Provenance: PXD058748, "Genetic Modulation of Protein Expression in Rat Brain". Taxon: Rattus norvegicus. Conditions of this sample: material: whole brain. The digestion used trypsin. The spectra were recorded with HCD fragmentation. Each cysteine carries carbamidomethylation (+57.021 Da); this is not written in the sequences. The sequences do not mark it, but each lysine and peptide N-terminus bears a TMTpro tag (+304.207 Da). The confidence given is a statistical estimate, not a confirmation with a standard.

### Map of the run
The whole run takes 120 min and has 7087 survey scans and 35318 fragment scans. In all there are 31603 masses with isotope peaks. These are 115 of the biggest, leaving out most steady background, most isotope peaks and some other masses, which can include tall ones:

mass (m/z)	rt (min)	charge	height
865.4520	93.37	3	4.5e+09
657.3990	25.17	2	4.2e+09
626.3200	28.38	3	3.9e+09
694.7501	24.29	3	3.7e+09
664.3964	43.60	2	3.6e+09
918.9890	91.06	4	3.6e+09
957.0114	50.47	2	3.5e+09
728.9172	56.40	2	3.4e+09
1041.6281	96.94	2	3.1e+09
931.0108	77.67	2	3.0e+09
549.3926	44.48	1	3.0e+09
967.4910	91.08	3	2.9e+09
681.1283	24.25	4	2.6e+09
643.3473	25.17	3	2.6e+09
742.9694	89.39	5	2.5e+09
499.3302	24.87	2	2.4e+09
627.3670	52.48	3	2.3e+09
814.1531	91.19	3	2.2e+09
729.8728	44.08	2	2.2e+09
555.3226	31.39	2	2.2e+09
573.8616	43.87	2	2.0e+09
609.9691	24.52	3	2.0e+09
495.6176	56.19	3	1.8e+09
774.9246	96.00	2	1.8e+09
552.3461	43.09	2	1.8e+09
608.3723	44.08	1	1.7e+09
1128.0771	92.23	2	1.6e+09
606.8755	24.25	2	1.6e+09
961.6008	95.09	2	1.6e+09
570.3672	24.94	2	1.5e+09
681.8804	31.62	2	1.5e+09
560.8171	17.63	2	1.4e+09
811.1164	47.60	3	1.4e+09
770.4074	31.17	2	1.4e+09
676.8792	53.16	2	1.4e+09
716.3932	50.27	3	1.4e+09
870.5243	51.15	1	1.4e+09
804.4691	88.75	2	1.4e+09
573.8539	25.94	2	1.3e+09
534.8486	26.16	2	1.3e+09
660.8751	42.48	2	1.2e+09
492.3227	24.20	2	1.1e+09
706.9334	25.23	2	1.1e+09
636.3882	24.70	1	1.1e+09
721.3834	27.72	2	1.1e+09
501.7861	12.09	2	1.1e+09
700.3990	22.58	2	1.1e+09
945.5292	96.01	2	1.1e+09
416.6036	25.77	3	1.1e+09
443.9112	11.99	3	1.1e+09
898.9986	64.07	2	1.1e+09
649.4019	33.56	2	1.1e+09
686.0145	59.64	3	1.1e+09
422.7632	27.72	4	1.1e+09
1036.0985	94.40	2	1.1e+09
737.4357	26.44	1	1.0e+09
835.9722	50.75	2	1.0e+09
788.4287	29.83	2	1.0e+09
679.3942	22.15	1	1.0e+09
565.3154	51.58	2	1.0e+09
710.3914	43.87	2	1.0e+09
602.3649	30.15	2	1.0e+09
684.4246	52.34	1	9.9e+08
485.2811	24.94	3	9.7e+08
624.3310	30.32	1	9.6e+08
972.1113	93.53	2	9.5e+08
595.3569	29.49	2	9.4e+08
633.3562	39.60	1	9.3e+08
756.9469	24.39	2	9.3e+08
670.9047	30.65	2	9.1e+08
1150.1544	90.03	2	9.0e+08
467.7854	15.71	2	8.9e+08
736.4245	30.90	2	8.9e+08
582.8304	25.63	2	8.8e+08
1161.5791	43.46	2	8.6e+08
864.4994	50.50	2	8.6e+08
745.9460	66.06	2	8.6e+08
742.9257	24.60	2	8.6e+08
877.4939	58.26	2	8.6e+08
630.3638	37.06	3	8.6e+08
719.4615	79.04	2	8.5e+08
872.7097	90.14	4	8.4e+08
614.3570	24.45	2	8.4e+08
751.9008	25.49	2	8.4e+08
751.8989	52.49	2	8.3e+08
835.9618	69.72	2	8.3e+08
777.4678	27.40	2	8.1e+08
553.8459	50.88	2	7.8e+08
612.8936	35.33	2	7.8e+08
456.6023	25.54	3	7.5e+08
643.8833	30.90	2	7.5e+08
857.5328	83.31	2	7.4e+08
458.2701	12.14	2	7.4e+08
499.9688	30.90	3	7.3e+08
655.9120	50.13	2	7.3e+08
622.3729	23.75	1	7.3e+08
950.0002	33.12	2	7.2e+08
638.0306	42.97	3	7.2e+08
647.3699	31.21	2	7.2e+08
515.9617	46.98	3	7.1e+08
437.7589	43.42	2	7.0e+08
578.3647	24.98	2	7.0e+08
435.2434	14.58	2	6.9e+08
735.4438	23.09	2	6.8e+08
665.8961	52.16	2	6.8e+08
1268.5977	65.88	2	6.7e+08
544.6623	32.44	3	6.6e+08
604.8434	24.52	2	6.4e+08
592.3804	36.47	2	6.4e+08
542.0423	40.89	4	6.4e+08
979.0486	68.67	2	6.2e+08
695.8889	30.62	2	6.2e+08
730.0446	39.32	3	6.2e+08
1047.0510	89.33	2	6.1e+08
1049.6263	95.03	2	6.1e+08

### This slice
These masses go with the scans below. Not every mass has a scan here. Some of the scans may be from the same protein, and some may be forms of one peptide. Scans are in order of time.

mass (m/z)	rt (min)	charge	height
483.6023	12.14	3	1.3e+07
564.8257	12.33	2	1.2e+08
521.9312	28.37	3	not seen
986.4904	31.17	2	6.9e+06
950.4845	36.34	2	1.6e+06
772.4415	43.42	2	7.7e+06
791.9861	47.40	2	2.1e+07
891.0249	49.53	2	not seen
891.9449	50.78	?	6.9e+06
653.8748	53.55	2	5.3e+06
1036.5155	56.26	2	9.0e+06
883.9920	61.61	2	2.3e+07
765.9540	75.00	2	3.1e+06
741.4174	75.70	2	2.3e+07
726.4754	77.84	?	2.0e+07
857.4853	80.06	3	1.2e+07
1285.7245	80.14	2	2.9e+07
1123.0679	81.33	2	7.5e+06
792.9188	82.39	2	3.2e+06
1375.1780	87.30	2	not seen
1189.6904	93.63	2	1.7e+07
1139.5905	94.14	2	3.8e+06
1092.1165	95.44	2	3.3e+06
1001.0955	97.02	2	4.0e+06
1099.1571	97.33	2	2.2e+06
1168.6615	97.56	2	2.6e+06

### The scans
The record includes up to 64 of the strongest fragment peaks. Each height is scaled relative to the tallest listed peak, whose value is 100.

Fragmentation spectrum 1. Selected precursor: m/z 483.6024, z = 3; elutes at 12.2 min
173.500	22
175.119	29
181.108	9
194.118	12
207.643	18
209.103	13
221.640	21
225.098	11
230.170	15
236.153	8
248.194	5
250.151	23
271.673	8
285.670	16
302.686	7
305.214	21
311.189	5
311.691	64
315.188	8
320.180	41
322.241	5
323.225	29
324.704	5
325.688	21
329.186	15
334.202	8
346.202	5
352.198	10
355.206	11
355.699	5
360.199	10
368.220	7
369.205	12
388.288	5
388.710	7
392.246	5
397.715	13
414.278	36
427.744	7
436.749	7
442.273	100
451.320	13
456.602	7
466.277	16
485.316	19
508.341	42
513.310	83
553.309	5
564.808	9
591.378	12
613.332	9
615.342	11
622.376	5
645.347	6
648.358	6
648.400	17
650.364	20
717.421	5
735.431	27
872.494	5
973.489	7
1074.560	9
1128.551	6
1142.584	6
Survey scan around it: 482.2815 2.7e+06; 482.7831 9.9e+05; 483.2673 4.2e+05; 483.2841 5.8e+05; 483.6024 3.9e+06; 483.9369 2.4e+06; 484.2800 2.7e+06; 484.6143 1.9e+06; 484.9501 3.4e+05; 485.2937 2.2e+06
Ions assigned: y1 175.119 | y4 466.277 | y5 553.309 | y6 650.364 | y6^2+ 325.688 | b1 442.273 | b1^2+ 221.640 | b2^2+ 250.151 | b3^2+ 285.670 | b4^2+ 329.186 | y3-NH3 352.198 | b4-H2O^2+ 320.180 | b5-H2O^2+ 355.699 | a1 414.278 | cleaved tag 305.214
Best hit: HGASAAPSPPPR
Confidence: 0.99
From: TBC1 domain family, member 10b (Predicted) (Tbc1d10b, A6I9M3)

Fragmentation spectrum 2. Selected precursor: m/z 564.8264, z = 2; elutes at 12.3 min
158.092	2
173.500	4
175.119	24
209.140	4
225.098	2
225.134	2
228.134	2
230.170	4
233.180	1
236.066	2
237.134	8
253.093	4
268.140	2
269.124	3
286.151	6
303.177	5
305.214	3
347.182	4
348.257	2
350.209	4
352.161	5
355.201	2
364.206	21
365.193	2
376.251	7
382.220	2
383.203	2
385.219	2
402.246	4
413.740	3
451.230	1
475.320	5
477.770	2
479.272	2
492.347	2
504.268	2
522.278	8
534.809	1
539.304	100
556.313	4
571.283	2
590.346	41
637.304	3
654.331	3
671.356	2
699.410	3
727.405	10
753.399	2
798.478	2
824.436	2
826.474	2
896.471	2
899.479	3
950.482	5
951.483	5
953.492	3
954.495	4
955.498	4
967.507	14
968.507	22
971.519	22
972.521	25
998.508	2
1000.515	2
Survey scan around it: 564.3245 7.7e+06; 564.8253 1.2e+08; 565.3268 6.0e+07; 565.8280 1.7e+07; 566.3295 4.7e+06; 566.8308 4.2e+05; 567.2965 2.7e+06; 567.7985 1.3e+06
Ions assigned: y1 175.119 | y2 303.177 | y3 402.246 | y4 539.304 | y5 654.331 | y6 753.399 | b1 376.251 | b2 475.320 | b3 590.346 | b4 727.405 | b4^2+ 364.206 | b5 826.474 | b5^2+ 413.740 | b6^2+ 477.770 | y1-NH3 158.092 | y2-NH3 286.151 | y3-NH3 385.219 | y4-NH3 522.278 | y5-NH3 637.304 | b4-H2O^2+ 355.201 | a1 348.257 | a4 699.410 | a5 798.478 | prec-NH3^2+ 556.313 | internal HV-CO 209.140 | internal DH-CO 225.098 | internal VQ 228.134 | internal HV 237.134 | internal DH 253.093 | internal VDH 352.161 | internal HVQ 365.193 | internal VDHV 451.230 | cleaved tag 305.214
Best hit: AVDHVQR
Confidence: 0.99
From: Tetraspanin (Tspan7, A0A9K3Y7X8)

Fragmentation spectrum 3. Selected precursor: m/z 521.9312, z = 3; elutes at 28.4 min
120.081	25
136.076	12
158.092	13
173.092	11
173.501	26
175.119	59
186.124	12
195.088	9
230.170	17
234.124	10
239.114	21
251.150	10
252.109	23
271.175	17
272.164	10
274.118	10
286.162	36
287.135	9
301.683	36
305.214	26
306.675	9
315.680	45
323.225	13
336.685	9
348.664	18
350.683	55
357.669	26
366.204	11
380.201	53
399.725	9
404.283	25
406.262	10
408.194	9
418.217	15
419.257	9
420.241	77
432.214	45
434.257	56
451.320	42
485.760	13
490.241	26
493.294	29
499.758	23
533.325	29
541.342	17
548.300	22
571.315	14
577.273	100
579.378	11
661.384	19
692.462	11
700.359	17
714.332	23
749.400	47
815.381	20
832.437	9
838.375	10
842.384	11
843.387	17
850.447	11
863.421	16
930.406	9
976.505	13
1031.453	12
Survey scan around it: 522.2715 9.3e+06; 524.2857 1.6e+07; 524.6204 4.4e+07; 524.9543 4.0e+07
Ions assigned: y1 175.119 | y3 490.241 | y4 577.273 | y5 714.332 | y5^2+ 357.669 | y6 815.381 | y6^2+ 408.194 | y7 930.406 | y8 1031.453 | b1 420.241 | b2 533.325 | b4 749.400 | b5 850.447 | y1-NH3 158.092 | y2-NH3 287.135 | y5-H2O^2+ 348.664 | b5-H2O 832.437 | cleaved tag 305.214
Best hit: DITDTHSWER
Confidence: 0.99
From: Voltage-gated inwardly rectifying potassium channel KCNH7 (Kcnh7, O54852)

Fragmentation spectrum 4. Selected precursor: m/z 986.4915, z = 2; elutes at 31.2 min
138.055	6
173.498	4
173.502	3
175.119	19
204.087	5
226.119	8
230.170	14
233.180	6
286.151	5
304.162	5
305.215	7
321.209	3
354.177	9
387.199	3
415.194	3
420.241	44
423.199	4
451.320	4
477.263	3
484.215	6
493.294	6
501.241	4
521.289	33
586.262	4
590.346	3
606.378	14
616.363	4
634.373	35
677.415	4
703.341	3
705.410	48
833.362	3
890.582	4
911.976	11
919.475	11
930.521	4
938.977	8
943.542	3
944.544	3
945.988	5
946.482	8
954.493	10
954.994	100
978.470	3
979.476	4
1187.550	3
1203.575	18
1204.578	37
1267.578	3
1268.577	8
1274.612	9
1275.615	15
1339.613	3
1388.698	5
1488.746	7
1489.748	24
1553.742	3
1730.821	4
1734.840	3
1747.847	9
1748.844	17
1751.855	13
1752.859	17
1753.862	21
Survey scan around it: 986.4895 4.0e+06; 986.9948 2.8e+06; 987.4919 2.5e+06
Ions assigned: y1 175.119 | y2 304.162 | y10 1267.578 | b1 420.241 | b2 521.289 | b3 634.373 | b4 705.410 | b6 930.521 | y2-H2O 286.151 | y3-CH4SO 387.199 | y4-CH4SO 501.241 | y8-CH4SO 978.470 | y10-CH4SO 1203.575 | y11-CH4SO 1274.612 | y13-CH4SO 1488.746 | b3-H2O 616.363 | a2 493.294 | a3 606.378 | a4 677.415 | prec-CH4SO^2+ 954.493 | internal PQQ 354.177 | internal PQQSYV 703.341 | cleaved tag 305.215
Best hit: DTIAPQQSYVNM(ox)ER
Confidence: 0.99
From: Protein associated with LIN7 2, MAGUK p55 family member (Pals2, A0A0G2K4N7)

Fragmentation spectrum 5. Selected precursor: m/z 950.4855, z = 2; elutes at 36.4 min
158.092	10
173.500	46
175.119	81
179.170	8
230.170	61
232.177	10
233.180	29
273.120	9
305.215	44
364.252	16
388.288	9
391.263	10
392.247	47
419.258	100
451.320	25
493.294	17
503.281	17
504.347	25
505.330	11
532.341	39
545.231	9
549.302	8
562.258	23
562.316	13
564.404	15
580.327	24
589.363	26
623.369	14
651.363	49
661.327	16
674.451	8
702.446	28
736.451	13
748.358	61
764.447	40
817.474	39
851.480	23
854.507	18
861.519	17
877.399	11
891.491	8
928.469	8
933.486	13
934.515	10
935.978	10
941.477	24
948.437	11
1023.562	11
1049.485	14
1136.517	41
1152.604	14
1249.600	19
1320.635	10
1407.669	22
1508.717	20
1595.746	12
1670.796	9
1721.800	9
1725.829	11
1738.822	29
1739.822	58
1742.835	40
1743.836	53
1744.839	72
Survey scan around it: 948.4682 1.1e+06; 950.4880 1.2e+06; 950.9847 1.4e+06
Ions assigned: y1 175.119 | y5 562.258 | y6 661.327 | y7 748.358 | y8 877.399 | y9 948.437 | y10 1049.485 | y11 1136.517 | y12 1249.600 | y13 1320.635 | y14 1407.669 | y15 1508.717 | b1 392.247 | b2 493.294 | b3 580.327 | b4 651.363 | b5 764.447 | b6 851.480 | b8 1023.562 | b9 1152.604 | y1-NH3 158.092 | y2-NH3 273.120 | y5-NH3 545.231 | b3-H2O 562.316 | b7-H2O 934.515 | a1 364.252 | a4 623.369 | a5 736.451 | prec-H2O^2+ 941.477 | cleaved tag 305.215
Best hit: STSALSTAESVGQSDR
Confidence: 0.99
From: Cytoplasmic linker associated protein 1 (Clasp1, A0A8I6AEZ5)

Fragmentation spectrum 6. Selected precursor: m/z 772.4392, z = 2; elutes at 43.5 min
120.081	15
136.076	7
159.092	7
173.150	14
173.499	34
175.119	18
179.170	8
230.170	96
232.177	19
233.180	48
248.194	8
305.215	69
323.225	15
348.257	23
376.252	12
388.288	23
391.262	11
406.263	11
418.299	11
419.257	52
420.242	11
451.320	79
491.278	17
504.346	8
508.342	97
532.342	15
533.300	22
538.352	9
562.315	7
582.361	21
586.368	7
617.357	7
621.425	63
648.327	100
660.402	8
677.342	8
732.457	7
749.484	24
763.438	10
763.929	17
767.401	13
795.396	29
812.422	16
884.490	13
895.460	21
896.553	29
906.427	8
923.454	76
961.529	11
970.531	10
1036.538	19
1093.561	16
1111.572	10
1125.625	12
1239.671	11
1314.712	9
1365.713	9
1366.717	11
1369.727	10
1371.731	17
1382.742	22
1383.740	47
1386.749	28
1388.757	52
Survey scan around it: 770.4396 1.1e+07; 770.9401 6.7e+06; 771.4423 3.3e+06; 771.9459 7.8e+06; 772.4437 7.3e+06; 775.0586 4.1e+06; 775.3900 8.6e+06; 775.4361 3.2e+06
Ions assigned: y1 451.320 | y2 508.342 | y3 621.425 | y4 749.484 | y5 896.553 | y7 1125.625 | b1 419.257 | b2 533.300 | b3 648.327 | b4 795.396 | b5 923.454 | b6 1036.538 | b7 1093.561 | y4-NH3 732.457 | b5-NH3 906.427 | a1 391.262 | a4 767.401 | a5 895.460 | prec-H2O^2+ 763.438 | prec-NH3^2+ 763.929 | Imm-F 120.081 | cleaved tag 305.215
Best hit: NNDFQLGK
Confidence: 0.99
From: Inhibitor of growth protein 3 (Ing3, Q498T3)

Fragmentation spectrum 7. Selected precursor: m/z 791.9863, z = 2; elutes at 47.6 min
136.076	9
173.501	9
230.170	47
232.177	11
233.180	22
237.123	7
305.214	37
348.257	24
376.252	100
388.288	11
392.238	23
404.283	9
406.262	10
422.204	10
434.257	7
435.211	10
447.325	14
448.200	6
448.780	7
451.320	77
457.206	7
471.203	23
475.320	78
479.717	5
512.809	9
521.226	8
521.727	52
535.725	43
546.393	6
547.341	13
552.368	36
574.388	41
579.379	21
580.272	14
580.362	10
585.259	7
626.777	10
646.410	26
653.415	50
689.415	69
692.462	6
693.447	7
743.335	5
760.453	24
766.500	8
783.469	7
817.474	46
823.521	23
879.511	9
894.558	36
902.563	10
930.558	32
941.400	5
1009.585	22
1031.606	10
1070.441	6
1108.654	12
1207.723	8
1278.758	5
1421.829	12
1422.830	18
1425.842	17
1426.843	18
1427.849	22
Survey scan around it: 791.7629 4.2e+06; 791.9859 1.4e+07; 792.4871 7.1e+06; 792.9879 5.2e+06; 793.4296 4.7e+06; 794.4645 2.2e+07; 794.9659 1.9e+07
Ions assigned: y1 451.320 | y2 552.368 | y3 653.415 | y4 766.500 | y5 823.521 | y6 894.558 | y7 1009.585 | y8 1108.654 | y9 1207.723 | b1 376.252 | b2 475.320 | b3 574.388 | b4 689.415 | b5 760.453 | b6 817.474 | b7 930.558 | b8 1031.606 | a1 348.257 | a2 447.325 | a3 546.393 | a7 902.563 | prec-NH3^2+ 783.469 | cleaved tag 305.214
Best hit: AVVDAGITTK
Confidence: 0.99
From: Protein associated with LIN7 2, MAGUK p55 family member (Pals2, A0A0G2K4N7)

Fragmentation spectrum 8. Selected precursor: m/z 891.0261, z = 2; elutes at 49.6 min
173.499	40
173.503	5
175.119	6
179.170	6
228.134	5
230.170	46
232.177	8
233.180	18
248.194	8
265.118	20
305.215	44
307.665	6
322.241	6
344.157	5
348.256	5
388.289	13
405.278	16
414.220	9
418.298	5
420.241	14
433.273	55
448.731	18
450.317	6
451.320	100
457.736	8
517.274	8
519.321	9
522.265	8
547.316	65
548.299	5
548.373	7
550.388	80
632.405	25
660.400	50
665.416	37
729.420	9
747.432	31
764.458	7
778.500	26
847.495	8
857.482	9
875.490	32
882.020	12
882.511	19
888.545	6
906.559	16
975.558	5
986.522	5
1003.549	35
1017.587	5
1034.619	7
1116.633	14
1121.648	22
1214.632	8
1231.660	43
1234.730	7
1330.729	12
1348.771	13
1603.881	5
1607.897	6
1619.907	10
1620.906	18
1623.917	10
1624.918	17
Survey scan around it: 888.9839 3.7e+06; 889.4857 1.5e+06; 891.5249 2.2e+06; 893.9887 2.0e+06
Ions assigned: y1 451.320 | y2 550.388 | y3 665.416 | y4 778.500 | y5 906.559 | y6 1034.619 | y7 1121.648 | y8 1234.730 | y9 1348.771 | b1 433.273 | b2 547.316 | b3 660.400 | b4 747.432 | b5 875.490 | b6 1003.549 | b7 1116.633 | b8 1231.660 | b9 1330.729 | y5-H2O 888.545 | y6-NH3 1017.587 | b4-H2O 729.420 | b5-H2O 857.482 | b6-NH3 986.522 | b8-NH3 1214.632 | a1 405.278 | a2 519.321 | a3 632.405 | a5 847.495 | a6 975.558 | prec-H2O^2+ 882.020 | prec-NH3^2+ 882.511 | internal NL 228.134 | internal SQQ 344.157 | cleaved tag 305.215
Best hit: QNLSQQLDVK
Confidence: 0.99
From: Isoform XA of Plasma membrane calcium-transporting ATPase 4 (Atp2b4, Q64542-2)

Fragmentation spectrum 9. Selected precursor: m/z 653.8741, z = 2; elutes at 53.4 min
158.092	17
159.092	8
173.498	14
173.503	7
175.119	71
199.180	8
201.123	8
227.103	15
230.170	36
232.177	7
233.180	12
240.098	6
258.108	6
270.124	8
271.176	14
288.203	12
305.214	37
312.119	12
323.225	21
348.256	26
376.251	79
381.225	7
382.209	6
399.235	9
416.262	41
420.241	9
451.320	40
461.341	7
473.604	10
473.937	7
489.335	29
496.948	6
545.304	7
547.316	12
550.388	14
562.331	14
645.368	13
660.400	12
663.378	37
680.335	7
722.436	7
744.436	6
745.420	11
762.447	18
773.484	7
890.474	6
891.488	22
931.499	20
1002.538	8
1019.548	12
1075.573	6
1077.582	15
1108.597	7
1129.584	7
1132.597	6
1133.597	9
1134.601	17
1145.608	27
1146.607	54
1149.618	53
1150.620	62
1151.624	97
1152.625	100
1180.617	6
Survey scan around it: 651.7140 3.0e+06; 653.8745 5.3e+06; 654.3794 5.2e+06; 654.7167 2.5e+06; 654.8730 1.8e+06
Ions assigned: y1 175.119 | y2 288.203 | y3 416.262 | y4 545.304 | y6 745.420 | y7 931.499 | b1 376.251 | b2 562.331 | b3 663.378 | b4 762.447 | b5 891.488 | b6 1019.548 | y1-NH3 158.092 | y2-NH3 271.176 | y3-NH3 399.235 | b4-H2O 744.436 | a1 348.256 | prec-NH3^2+ 645.368 | Imm-W 159.092 | cleaved tag 305.214
Best hit: AWTVEQLR
Confidence: 0.99
From: peptidylprolyl isomerase (Fkbp3, A0A8I6AGJ8)

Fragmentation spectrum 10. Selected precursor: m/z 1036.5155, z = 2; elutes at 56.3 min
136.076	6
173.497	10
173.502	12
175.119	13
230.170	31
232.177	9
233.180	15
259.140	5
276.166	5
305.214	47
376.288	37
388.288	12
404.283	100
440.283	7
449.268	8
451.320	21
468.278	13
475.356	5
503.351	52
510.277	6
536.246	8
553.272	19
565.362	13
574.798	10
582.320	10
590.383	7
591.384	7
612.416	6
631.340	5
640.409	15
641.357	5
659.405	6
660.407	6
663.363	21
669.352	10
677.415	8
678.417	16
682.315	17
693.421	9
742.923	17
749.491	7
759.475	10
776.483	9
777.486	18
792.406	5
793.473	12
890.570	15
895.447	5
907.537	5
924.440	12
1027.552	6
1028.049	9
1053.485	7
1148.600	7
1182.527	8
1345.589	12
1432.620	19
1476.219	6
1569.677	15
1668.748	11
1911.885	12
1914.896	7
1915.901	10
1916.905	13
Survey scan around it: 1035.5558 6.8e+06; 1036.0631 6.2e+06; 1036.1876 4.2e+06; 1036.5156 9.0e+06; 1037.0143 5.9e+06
Ions assigned: y1 175.119 | y2 276.166 | y4 553.272 | y5 682.315 | y7 924.440 | y8 1053.485 | y9 1182.527 | y10 1345.589 | y11 1432.620 | y12 1569.677 | y13 1668.748 | b1 404.283 | b2 503.351 | b3 640.409 | b7 1148.600 | b7^2+ 574.798 | b8^2+ 631.340 | y2-NH3 259.140 | y4-NH3 536.246 | a1 376.288 | a2 475.356 | a3 612.416 | Imm-Y 136.076 | cleaved tag 305.214
Best hit: VVHSYEELEENYTR
Confidence: 0.99
From: Pyruvate carboxylase, mitochondrial (Pc, P52873)

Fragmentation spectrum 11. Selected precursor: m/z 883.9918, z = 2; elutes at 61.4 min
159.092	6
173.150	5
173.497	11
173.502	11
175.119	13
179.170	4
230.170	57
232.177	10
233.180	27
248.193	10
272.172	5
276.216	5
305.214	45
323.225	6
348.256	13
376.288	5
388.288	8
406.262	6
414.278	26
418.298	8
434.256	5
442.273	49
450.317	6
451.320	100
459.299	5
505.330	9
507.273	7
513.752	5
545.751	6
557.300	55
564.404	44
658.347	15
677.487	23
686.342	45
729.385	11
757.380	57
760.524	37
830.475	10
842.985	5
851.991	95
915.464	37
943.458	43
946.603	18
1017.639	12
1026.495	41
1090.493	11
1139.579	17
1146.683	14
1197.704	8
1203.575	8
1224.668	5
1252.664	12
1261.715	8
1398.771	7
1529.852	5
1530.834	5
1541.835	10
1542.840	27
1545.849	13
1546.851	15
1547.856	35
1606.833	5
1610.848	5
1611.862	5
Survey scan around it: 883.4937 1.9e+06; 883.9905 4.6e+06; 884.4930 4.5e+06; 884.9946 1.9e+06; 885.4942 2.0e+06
Ions assigned: y1 451.320 | y2 564.404 | y3 677.487 | b1 442.273 | b2 557.300 | b3 686.342 | b4 757.380 | b5 943.458 | b6 1090.493 | b6^2+ 545.751 | b7 1203.575 | y4-CH4SO 760.524 | y5-CH4SO 946.603 | y6-CH4SO 1017.639 | y7-CH4SO 1146.683 | y8-CH4SO 1261.715 | b6-CH4SO 1026.495 | b7-CH4SO 1139.579 | b8-CH4SO 1252.664 | a1 414.278 | a3 658.347 | a4 729.385 | a5 915.464 | prec-CH4SO^2+ 851.991 | Imm-W 159.092 | cleaved tag 305.214
Best hit: HDEAWM(ox)ILK
Confidence: 0.99
From: Synaptic vesicle glycoprotein 2B (Sv2b, Q63564) (or a close relative)

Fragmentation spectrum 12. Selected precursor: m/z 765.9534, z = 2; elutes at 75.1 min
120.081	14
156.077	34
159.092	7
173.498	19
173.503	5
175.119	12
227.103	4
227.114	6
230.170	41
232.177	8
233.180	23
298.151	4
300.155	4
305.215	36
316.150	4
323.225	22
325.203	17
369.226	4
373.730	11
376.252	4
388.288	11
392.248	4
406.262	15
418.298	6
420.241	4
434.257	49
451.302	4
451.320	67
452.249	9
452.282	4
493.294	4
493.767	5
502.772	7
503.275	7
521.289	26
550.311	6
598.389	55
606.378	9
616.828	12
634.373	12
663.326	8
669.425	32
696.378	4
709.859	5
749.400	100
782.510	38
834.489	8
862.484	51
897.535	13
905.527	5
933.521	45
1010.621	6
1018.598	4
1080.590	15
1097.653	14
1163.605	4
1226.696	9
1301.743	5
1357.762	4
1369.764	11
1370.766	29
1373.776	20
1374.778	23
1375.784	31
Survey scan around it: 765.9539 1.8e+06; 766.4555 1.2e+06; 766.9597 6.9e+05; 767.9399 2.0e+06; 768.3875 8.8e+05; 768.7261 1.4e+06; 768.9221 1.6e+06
Ions assigned: y1 451.320 | y2 598.389 | y3 669.425 | y4 782.510 | y5 897.535 | y6 1010.621 | y7 1097.653 | b1 434.257 | b2 521.289 | b3 634.373 | b4 749.400 | b5 862.484 | b6 933.521 | b7 1080.590 | b2-H2O 503.275 | a1 406.262 | a2 493.294 | a3 606.378 | a5 834.489 | a6 905.527 | internal DLA 300.155 | internal SLD 316.150 | Imm-F 120.081 | cleaved tag 305.215
Best hit: ESLDLAFK
Confidence: 0.99
From: Ubiquitin carboxyl-terminal hydrolase 34 (Usp34, A0A8I5ZVK3)

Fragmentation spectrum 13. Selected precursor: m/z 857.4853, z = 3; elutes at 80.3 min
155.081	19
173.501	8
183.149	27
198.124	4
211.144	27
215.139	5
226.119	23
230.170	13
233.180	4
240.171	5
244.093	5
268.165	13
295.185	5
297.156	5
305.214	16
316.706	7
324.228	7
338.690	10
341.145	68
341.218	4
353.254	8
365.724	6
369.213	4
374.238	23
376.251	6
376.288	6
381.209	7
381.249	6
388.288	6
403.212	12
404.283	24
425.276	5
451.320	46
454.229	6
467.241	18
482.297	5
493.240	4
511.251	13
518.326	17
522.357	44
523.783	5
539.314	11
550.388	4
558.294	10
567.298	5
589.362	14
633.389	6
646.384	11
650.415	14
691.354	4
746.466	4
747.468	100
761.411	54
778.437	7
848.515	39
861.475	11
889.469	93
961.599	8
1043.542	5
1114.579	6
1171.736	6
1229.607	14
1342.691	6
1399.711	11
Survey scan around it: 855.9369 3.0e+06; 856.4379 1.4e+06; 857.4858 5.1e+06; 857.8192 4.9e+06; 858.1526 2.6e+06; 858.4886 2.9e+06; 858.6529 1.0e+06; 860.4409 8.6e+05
Ions assigned: y1 451.320 | y2 522.357 | y3 650.415 | y4 747.468 | y4^2+ 374.238 | y5 848.515 | y6 961.599 | y8 1171.736 | b1 404.283 | b2 518.326 | b3 589.362 | b4 646.384 | b5 761.411 | b6 889.469 | b8 1043.542 | b9 1114.579 | b10 1229.607 | b11 1342.691 | b12 1399.711 | y3-NH3 633.389 | y4-NH3^2+ 365.724 | a1 376.288 | a6 861.475 | internal PG 155.081 | internal PL-CO 183.149 | internal QP-CO 198.124 | internal PL 211.144 | internal IT 215.139 | internal QP 226.119 | internal DQ 244.093 | internal LGP 268.165 | internal PQA 297.156 | internal PLI 324.228 | internal DQP 341.145 | internal LGPL 381.249 | internal PLIT 425.276 | internal PGADL 454.229 | internal PGADLG 511.251 | cleaved tag 305.214
Best hit: VNAGDQPGADLGPLITPQAK
Confidence: 0.99
From: Methylmalonate-semialdehyde/malonate-semialdehyde dehydrogenase [acylating], mitochondrial (Aldh6a1, Q02253)

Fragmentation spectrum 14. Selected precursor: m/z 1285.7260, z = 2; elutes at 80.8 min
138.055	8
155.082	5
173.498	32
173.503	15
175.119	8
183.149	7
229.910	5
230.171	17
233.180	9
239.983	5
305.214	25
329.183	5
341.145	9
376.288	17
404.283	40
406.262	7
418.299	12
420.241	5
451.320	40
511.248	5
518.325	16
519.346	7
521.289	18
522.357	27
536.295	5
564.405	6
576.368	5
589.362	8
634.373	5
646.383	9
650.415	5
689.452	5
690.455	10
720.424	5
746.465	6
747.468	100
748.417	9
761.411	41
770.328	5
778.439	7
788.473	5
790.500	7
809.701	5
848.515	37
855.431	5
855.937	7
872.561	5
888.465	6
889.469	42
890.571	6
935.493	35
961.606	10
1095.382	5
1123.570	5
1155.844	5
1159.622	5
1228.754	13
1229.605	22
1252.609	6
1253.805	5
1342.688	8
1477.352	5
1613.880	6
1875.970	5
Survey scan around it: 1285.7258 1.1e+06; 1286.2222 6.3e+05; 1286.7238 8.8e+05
Same neutral mass as scan 13, in a different charge state and at about the same time. The peaks in common include that scan's b10, b11, y1, y2, y3, y4, y5 and y6.
Ions assigned: y1 451.320 | y2 522.357 | y3 650.415 | y4 747.468 | y5 848.515 | y6 961.606 | y9 1228.754 | b1 404.283 | b2 518.325 | b3 589.362 | b4 646.383 | b5 761.411 | b6 889.469 | b10 1229.605 | b11 1342.688 | y11-NH3^2+ 720.424 | a1 376.288 | internal PG 155.082 | internal DQP 341.145 | internal PGADLG 511.248 | cleaved tag 305.214
Best hit: VNAGDQPGADLGPLITPQAK
Confidence: 0.99
From: Methylmalonate-semialdehyde/malonate-semialdehyde dehydrogenase [acylating], mitochondrial (Aldh6a1, Q02253)

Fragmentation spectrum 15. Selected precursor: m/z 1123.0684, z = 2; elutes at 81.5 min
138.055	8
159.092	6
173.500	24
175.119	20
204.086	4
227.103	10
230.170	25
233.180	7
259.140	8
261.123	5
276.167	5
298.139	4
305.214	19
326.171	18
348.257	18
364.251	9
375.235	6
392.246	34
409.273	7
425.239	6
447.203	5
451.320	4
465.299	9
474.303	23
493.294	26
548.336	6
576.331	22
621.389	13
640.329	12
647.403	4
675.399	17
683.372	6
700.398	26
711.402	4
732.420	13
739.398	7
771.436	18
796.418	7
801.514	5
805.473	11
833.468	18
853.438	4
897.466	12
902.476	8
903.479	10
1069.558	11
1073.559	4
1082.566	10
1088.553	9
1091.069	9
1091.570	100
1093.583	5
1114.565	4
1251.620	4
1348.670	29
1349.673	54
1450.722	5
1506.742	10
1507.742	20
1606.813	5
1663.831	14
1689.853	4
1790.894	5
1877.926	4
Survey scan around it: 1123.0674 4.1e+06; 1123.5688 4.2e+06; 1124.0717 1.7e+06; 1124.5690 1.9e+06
Ions assigned: y1 175.119 | y2 276.167 | y3 375.235 | y4 474.303 | y6 700.398 | y7 771.436 | y8 902.476 | y9 1088.553 | y10 1251.620 | y11 1348.670 | y13 1506.742 | b1 392.246 | b2 493.294 | b3 640.329 | b4 739.398 | b5 796.418 | b6 897.466 | y2-NH3 259.140 | y6-NH3 683.372 | b3-CH4SO 576.331 | b4-CH4SO 675.399 | b5-CH4SO 732.420 | b6-CH4SO 833.468 | b8-CH4SO 1093.583 | a1 364.251 | a2 465.299 | a4 711.402 | prec-CH4SO^2+ 1091.069 | prec-NH3^2+ 1114.565 | internal APE 298.139 | internal PEV 326.171 | internal PEVV 425.239 | internal PYW 447.203 | Imm-W 159.092 | cleaved tag 305.214
Best hit: STM(ox)VGTPYWMAPEVVTR
Confidence: 0.99
From: Serine/threonine-protein kinase PAK 1 (Pak1, P35465) (or a close relative)

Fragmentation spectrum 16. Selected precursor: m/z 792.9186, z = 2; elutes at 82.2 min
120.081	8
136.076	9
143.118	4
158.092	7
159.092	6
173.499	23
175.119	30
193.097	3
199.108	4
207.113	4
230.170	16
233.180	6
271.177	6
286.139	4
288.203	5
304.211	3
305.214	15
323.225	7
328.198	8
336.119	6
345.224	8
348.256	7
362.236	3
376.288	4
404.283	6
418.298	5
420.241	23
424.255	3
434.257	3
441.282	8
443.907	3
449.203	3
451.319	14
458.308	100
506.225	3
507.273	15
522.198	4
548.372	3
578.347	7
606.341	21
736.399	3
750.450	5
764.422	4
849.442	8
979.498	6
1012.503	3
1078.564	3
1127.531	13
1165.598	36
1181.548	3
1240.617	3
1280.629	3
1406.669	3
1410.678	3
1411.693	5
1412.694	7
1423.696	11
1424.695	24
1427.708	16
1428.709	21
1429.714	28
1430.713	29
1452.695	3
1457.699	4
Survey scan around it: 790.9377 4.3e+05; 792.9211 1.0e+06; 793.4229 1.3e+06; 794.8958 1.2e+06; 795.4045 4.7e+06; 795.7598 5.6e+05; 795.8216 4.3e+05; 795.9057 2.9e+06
Ions assigned: y1 175.119 | y2 288.203 | y3 345.224 | y4 458.308 | y6 736.399 | y8 979.498 | y9 1078.564 | y10 1165.598 | b1 420.241 | b2 507.273 | b3 606.341 | b5 849.442 | b6 1012.503 | b7 1127.531 | b8 1240.617 | y1-NH3 158.092 | y2-NH3 271.177 | y3-NH3 328.198 | y4-NH3 441.282 | a3 578.347 | internal DLG 286.139 | internal GYD 336.119 | internal GYDL 449.203 | internal WGYD 522.198 | Imm-Y 136.076 | Imm-W 159.092 | cleaved tag 305.214
Best hit: DSVWGYDLGLR
Confidence: 0.99
From: Myogenesis-regulating glycosidase (Myorg, A6IIV2)

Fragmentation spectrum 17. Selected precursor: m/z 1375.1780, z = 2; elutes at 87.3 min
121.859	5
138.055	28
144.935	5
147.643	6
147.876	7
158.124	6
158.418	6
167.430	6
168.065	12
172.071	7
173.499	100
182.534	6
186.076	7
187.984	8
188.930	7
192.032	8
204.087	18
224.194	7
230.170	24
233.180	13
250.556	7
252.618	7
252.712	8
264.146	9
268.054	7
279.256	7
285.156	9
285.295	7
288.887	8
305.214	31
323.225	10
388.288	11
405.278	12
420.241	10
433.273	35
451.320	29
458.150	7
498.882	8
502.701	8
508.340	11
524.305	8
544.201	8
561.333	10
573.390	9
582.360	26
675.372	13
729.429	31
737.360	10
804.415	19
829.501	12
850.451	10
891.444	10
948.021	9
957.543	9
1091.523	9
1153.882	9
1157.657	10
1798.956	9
Ions assigned: y1 451.320 | y2 582.360 | y3 729.429 | y5 957.543 | y7 1157.657 | b1 433.273 | b2 561.333 | b3 675.372 | b4 804.415 | b5 891.444 | b7 1091.523 | a1 405.278 | cleaved tag 305.214
Best hit: QQNESAEDEQELSEVFMK
Confidence: 0.99
From: RNA polymerase II subunit D (Polr2d, D4A259)

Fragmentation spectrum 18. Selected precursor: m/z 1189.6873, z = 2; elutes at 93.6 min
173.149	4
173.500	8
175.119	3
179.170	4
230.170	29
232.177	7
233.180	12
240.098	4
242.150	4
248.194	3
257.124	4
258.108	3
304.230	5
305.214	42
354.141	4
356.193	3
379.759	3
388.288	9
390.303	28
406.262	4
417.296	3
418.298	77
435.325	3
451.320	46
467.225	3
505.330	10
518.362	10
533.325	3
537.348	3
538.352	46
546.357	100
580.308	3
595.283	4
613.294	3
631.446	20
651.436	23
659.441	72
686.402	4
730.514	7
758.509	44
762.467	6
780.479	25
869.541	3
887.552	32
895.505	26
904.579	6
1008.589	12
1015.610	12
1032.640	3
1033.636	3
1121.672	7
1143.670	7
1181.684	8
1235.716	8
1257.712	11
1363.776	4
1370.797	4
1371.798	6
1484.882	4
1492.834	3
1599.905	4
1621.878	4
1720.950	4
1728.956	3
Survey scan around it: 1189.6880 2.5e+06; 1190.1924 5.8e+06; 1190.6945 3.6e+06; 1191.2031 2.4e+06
Ions assigned: y1 451.320 | y2 538.352 | y3 651.436 | y4 780.479 | y5 895.505 | y6 1008.589 | y7 1121.672 | y8 1235.716 | y9 1363.776 | b1 418.298 | b2 546.357 | b3 659.441 | b4 758.509 | b5 887.552 | b6 1015.610 | b7 1143.670 | b8 1257.712 | b9 1370.797 | y4-H2O 762.467 | b5-H2O 869.541 | a1 390.303 | a2 518.362 | a3 631.446 | a4 730.514 | internal EQ-H2O 240.098 | internal QI 242.150 | internal QQ 257.124 | internal EQ 258.108 | internal QNL 356.193 | cleaved tag 305.214 | b9 13C 1371.798
Best hit: LQIVEQQNLIDELSK
Confidence: 0.99
From: Janus kinase and microtubule interacting protein 3 (Jakmip3, D3ZXX4)

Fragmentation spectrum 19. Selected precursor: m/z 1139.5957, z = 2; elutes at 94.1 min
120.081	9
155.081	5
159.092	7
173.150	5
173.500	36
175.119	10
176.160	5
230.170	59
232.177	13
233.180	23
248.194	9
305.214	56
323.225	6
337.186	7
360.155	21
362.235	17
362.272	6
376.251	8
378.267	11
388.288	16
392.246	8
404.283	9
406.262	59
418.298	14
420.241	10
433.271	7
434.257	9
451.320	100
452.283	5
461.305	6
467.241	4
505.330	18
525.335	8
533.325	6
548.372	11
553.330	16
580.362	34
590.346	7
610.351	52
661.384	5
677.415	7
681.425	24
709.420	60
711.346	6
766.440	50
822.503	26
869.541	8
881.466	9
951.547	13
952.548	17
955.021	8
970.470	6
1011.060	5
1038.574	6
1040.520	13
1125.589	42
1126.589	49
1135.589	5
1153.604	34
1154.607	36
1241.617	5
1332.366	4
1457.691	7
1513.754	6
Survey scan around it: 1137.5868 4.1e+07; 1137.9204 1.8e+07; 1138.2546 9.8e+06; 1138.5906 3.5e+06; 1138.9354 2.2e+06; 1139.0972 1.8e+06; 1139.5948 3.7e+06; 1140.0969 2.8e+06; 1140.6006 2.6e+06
Ions assigned: y1 451.320 | y2 580.362 | y3 766.440 | y4 881.466 | y6 1125.589 | b1 406.262 | b2 553.330 | b3 610.351 | b4 709.420 | b5 822.503 | b6 951.547 | b7 1038.574 | b8 1153.604 | b8-H2O 1135.589 | a1 378.267 | a2 525.335 | a4 681.425 | internal DPF 360.155 | Imm-F 120.081 | Imm-W 159.092 | cleaved tag 305.214 | y6 13C 1126.589 | b8 13C 1154.607
Best hit: TFGVIESDPFDWEK
Confidence: 0.99
From: non-specific serine/threonine protein kinase (Ttbk2, A0A8I6AER0)

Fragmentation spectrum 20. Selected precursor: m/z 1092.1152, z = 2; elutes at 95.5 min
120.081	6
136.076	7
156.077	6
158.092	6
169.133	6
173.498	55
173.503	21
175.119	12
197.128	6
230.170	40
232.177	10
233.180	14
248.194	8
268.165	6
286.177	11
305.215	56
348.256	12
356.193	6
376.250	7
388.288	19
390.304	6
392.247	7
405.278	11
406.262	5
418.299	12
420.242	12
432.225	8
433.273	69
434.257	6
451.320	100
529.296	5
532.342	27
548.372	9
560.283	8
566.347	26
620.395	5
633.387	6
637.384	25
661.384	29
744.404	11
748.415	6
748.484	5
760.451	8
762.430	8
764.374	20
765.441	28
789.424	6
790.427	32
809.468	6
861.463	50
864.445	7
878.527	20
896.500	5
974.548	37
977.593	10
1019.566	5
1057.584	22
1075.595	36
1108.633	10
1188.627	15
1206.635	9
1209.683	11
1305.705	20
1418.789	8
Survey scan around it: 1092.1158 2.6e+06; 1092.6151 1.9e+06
Ions assigned: y1 451.320 | y2 566.347 | y3 637.384 | y4 765.441 | y5 878.527 | y6 977.593 | y7 1108.633 | y8 1209.683 | b1 433.273 | b2 532.342 | b3 661.384 | b4 790.427 | b5 861.463 | b6 974.548 | b7 1075.595 | b8 1206.635 | b9 1305.705 | b10 1418.789 | y4-NH3 748.415 | b7-H2O 1057.584 | b8-H2O 1188.627 | a1 405.278 | a3 633.387 | a4 762.430 | internal ALT-H2O 268.165 | internal ALT 286.177 | cleaved tag 305.215
Best hit: QVEEALTMVIQADK
Confidence: 0.99
From: Janus kinase and microtubule interacting protein 3 (Jakmip3, D3ZXX4)

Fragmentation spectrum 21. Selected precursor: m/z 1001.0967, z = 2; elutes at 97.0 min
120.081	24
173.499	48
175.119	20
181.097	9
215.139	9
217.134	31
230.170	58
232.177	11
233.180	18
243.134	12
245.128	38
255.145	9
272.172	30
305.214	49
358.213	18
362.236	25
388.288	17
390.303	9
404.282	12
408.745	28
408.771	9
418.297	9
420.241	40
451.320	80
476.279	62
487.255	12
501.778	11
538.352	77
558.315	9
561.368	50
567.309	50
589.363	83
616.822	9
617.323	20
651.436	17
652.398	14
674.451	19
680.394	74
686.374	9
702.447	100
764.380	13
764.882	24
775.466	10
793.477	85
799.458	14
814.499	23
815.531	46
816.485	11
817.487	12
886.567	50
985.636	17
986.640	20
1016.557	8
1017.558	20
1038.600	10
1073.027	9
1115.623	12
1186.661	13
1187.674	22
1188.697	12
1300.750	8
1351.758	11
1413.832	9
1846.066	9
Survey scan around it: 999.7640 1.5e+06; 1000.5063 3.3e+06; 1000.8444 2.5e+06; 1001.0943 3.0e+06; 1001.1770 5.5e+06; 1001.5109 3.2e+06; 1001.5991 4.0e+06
Ions assigned: y1 451.320 | y2 538.352 | y3 651.436 | y4 814.499 | y6 1016.557 | y7 1115.623 | y7^2+ 558.315 | y8 1186.661 | b1 362.236 | b2 476.279 | b3 589.363 | b4 702.447 | b5 815.531 | b6 886.567 | b7 985.636 | a3 561.368 | a4 674.451 | cleaved tag 305.214 | b7 13C 986.640
Best hit: GNIILAVSDYISK
Confidence: 0.99
From: Constitutive coactivator of peroxisome proliferator-activated receptor gamma (Fam120b, A0A0G2K8J8)

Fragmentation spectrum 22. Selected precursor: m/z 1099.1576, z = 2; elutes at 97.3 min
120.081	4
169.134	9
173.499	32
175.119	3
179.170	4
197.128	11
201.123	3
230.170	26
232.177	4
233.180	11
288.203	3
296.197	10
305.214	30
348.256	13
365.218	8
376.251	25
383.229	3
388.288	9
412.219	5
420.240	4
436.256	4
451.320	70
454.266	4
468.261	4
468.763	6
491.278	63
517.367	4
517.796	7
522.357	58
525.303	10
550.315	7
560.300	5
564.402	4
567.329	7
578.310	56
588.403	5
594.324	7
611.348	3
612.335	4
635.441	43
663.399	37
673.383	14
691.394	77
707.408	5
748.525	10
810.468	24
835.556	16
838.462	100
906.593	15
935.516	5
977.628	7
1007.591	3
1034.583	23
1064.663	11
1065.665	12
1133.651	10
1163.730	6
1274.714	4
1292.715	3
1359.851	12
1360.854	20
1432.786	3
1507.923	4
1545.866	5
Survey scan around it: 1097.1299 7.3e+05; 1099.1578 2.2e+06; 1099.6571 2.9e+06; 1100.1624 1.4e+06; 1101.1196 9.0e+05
Ions assigned: y1 451.320 | y2 522.357 | y3 635.441 | y4 748.525 | y5 835.556 | y6 906.593 | y7 977.628 | y8 1064.663 | y9 1163.730 | y11 1359.851 | b1 376.251 | b2 491.278 | b3 578.310 | b4 691.394 | b5 838.462 | b6 935.516 | b7 1034.583 | b8 1133.651 | b3-H2O 560.300 | b4-H2O 673.383 | a1 348.256 | a3 550.315 | a4 663.399 | a5 810.468 | internal PV-CO 169.134 | internal PV 197.128 | internal SL 201.123 | internal PVV 296.197 | internal PVVS 383.229 | internal PVVSA 454.266 | internal PVVSAA 525.303 | Imm-F 120.081 | cleaved tag 305.214 | y8 13C 1065.665 | y11 13C 1360.854
Best hit: ADSLFPVVSAASIIAK
Confidence: 0.99
From: Ribonuclease H2 subunit A (Rnaseh2a, Q5U209)

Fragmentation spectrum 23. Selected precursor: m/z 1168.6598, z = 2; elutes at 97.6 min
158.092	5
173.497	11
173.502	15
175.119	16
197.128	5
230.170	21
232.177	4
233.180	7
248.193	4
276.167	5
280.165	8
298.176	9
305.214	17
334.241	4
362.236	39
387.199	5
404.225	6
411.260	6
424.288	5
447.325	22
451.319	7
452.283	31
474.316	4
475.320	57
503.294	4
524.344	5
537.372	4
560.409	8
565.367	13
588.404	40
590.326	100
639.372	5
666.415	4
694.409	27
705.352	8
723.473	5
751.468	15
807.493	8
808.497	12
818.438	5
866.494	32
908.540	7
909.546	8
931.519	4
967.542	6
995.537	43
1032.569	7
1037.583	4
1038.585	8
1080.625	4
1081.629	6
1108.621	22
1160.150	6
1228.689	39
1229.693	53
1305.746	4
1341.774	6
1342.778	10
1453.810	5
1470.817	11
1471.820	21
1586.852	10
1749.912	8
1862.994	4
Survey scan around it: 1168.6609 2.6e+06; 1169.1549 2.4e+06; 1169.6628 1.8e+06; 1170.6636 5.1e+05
Ions assigned: y1 175.119 | y2 276.167 | y3 404.225 | y4 503.294 | y5 590.326 | y6 705.352 | y7 818.438 | y8 931.519 | y9 1032.569 | y11 1228.689 | y12 1341.774 | y13 1470.817 | b1 362.236 | b2 475.320 | b3 588.404 | b4 751.468 | b5 866.494 | b6 995.537 | b7 1108.621 | y1-NH3 158.092 | y3-NH3 387.199 | a1 334.241 | a2 447.325 | a3 560.409 | a4 723.473 | a6 967.542 | a7 1080.625 | prec-NH3^2+ 1160.150 | internal PV 197.128 | internal PVT-H2O 280.165 | internal PVT 298.176 | internal IPVT 411.260 | internal PVTLI 524.344 | internal PVTLID 639.372 | cleaved tag 305.214 | y11 13C 1229.693
Best hit: GLLYDEIPVTLIDSVQTR
Confidence: 0.99
From: FERM and PDZ domain-containing protein 4 (Frmpd3, A0A8I5ZZJ0)

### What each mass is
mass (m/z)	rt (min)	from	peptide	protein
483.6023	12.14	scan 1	HGASAAPSPPPR	Tbc1d10b
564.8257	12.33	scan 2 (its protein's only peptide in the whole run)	AVDHVQR	Tspan7 (rests on one peptide)
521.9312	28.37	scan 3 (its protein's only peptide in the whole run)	DITDTHSWER	Kcnh7 (rests on one peptide)
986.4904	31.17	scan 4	DTIAPQQSYVNM(ox)ER	Pals2
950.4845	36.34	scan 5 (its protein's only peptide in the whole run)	STSALSTAESVGQSDR	Clasp1 (rests on one peptide)
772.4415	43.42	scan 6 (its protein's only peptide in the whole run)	NNDFQLGK	Ing3 (rests on one peptide)
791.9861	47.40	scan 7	AVVDAGITTK	Pals2
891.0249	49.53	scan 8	QNLSQQLDVK	Atp2b4
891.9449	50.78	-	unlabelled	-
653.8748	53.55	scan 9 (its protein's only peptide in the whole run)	AWTVEQLR	Fkbp3 (rests on one peptide)
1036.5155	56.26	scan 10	VVHSYEELEENYTR	Pc
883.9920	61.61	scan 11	HDEAWM(ox)ILK	Sv2b (or a close relative)
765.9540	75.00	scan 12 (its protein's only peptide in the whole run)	ESLDLAFK	Usp34 (rests on one peptide)
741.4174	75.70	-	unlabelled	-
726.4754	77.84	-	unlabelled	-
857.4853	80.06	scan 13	VNAGDQPGADLGPLITPQAK	Aldh6a1
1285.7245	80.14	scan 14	VNAGDQPGADLGPLITPQAK	Aldh6a1
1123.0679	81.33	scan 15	STM(ox)VGTPYWMAPEVVTR	Pak1 (or a close relative)
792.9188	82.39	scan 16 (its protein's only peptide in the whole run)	DSVWGYDLGLR	Myorg (rests on one peptide)
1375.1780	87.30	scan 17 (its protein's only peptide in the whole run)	QQNESAEDEQELSEVFMK	Polr2d (rests on one peptide)
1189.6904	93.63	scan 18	LQIVEQQNLIDELSK	Jakmip3
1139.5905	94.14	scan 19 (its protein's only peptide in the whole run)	TFGVIESDPFDWEK	Ttbk2 (rests on one peptide)
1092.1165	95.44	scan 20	QVEEALTMVIQADK	Jakmip3
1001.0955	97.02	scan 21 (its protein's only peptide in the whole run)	GNIILAVSDYISK	Fam120b (rests on one peptide)
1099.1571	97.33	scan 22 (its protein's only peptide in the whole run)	ADSLFPVVSAASIIAK	Rnaseh2a (rests on one peptide)
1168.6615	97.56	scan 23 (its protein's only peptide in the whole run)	GLLYDEIPVTLIDSVQTR	Frmpd3 (rests on one peptide)

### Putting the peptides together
- Scans 4 and 7: 2 peptides of Protein associated with LIN7 2, MAGUK p55 family member (Pals2, A0A0G2K4N7). These scans cover residues 211-224 and 484-493 of its 554 residues.
- Scans 18 and 20: 2 peptides of Janus kinase and microtubule interacting protein 3 (Jakmip3, D3ZXX4). These scans cover residues 167-180 and 402-416 of its 846 residues.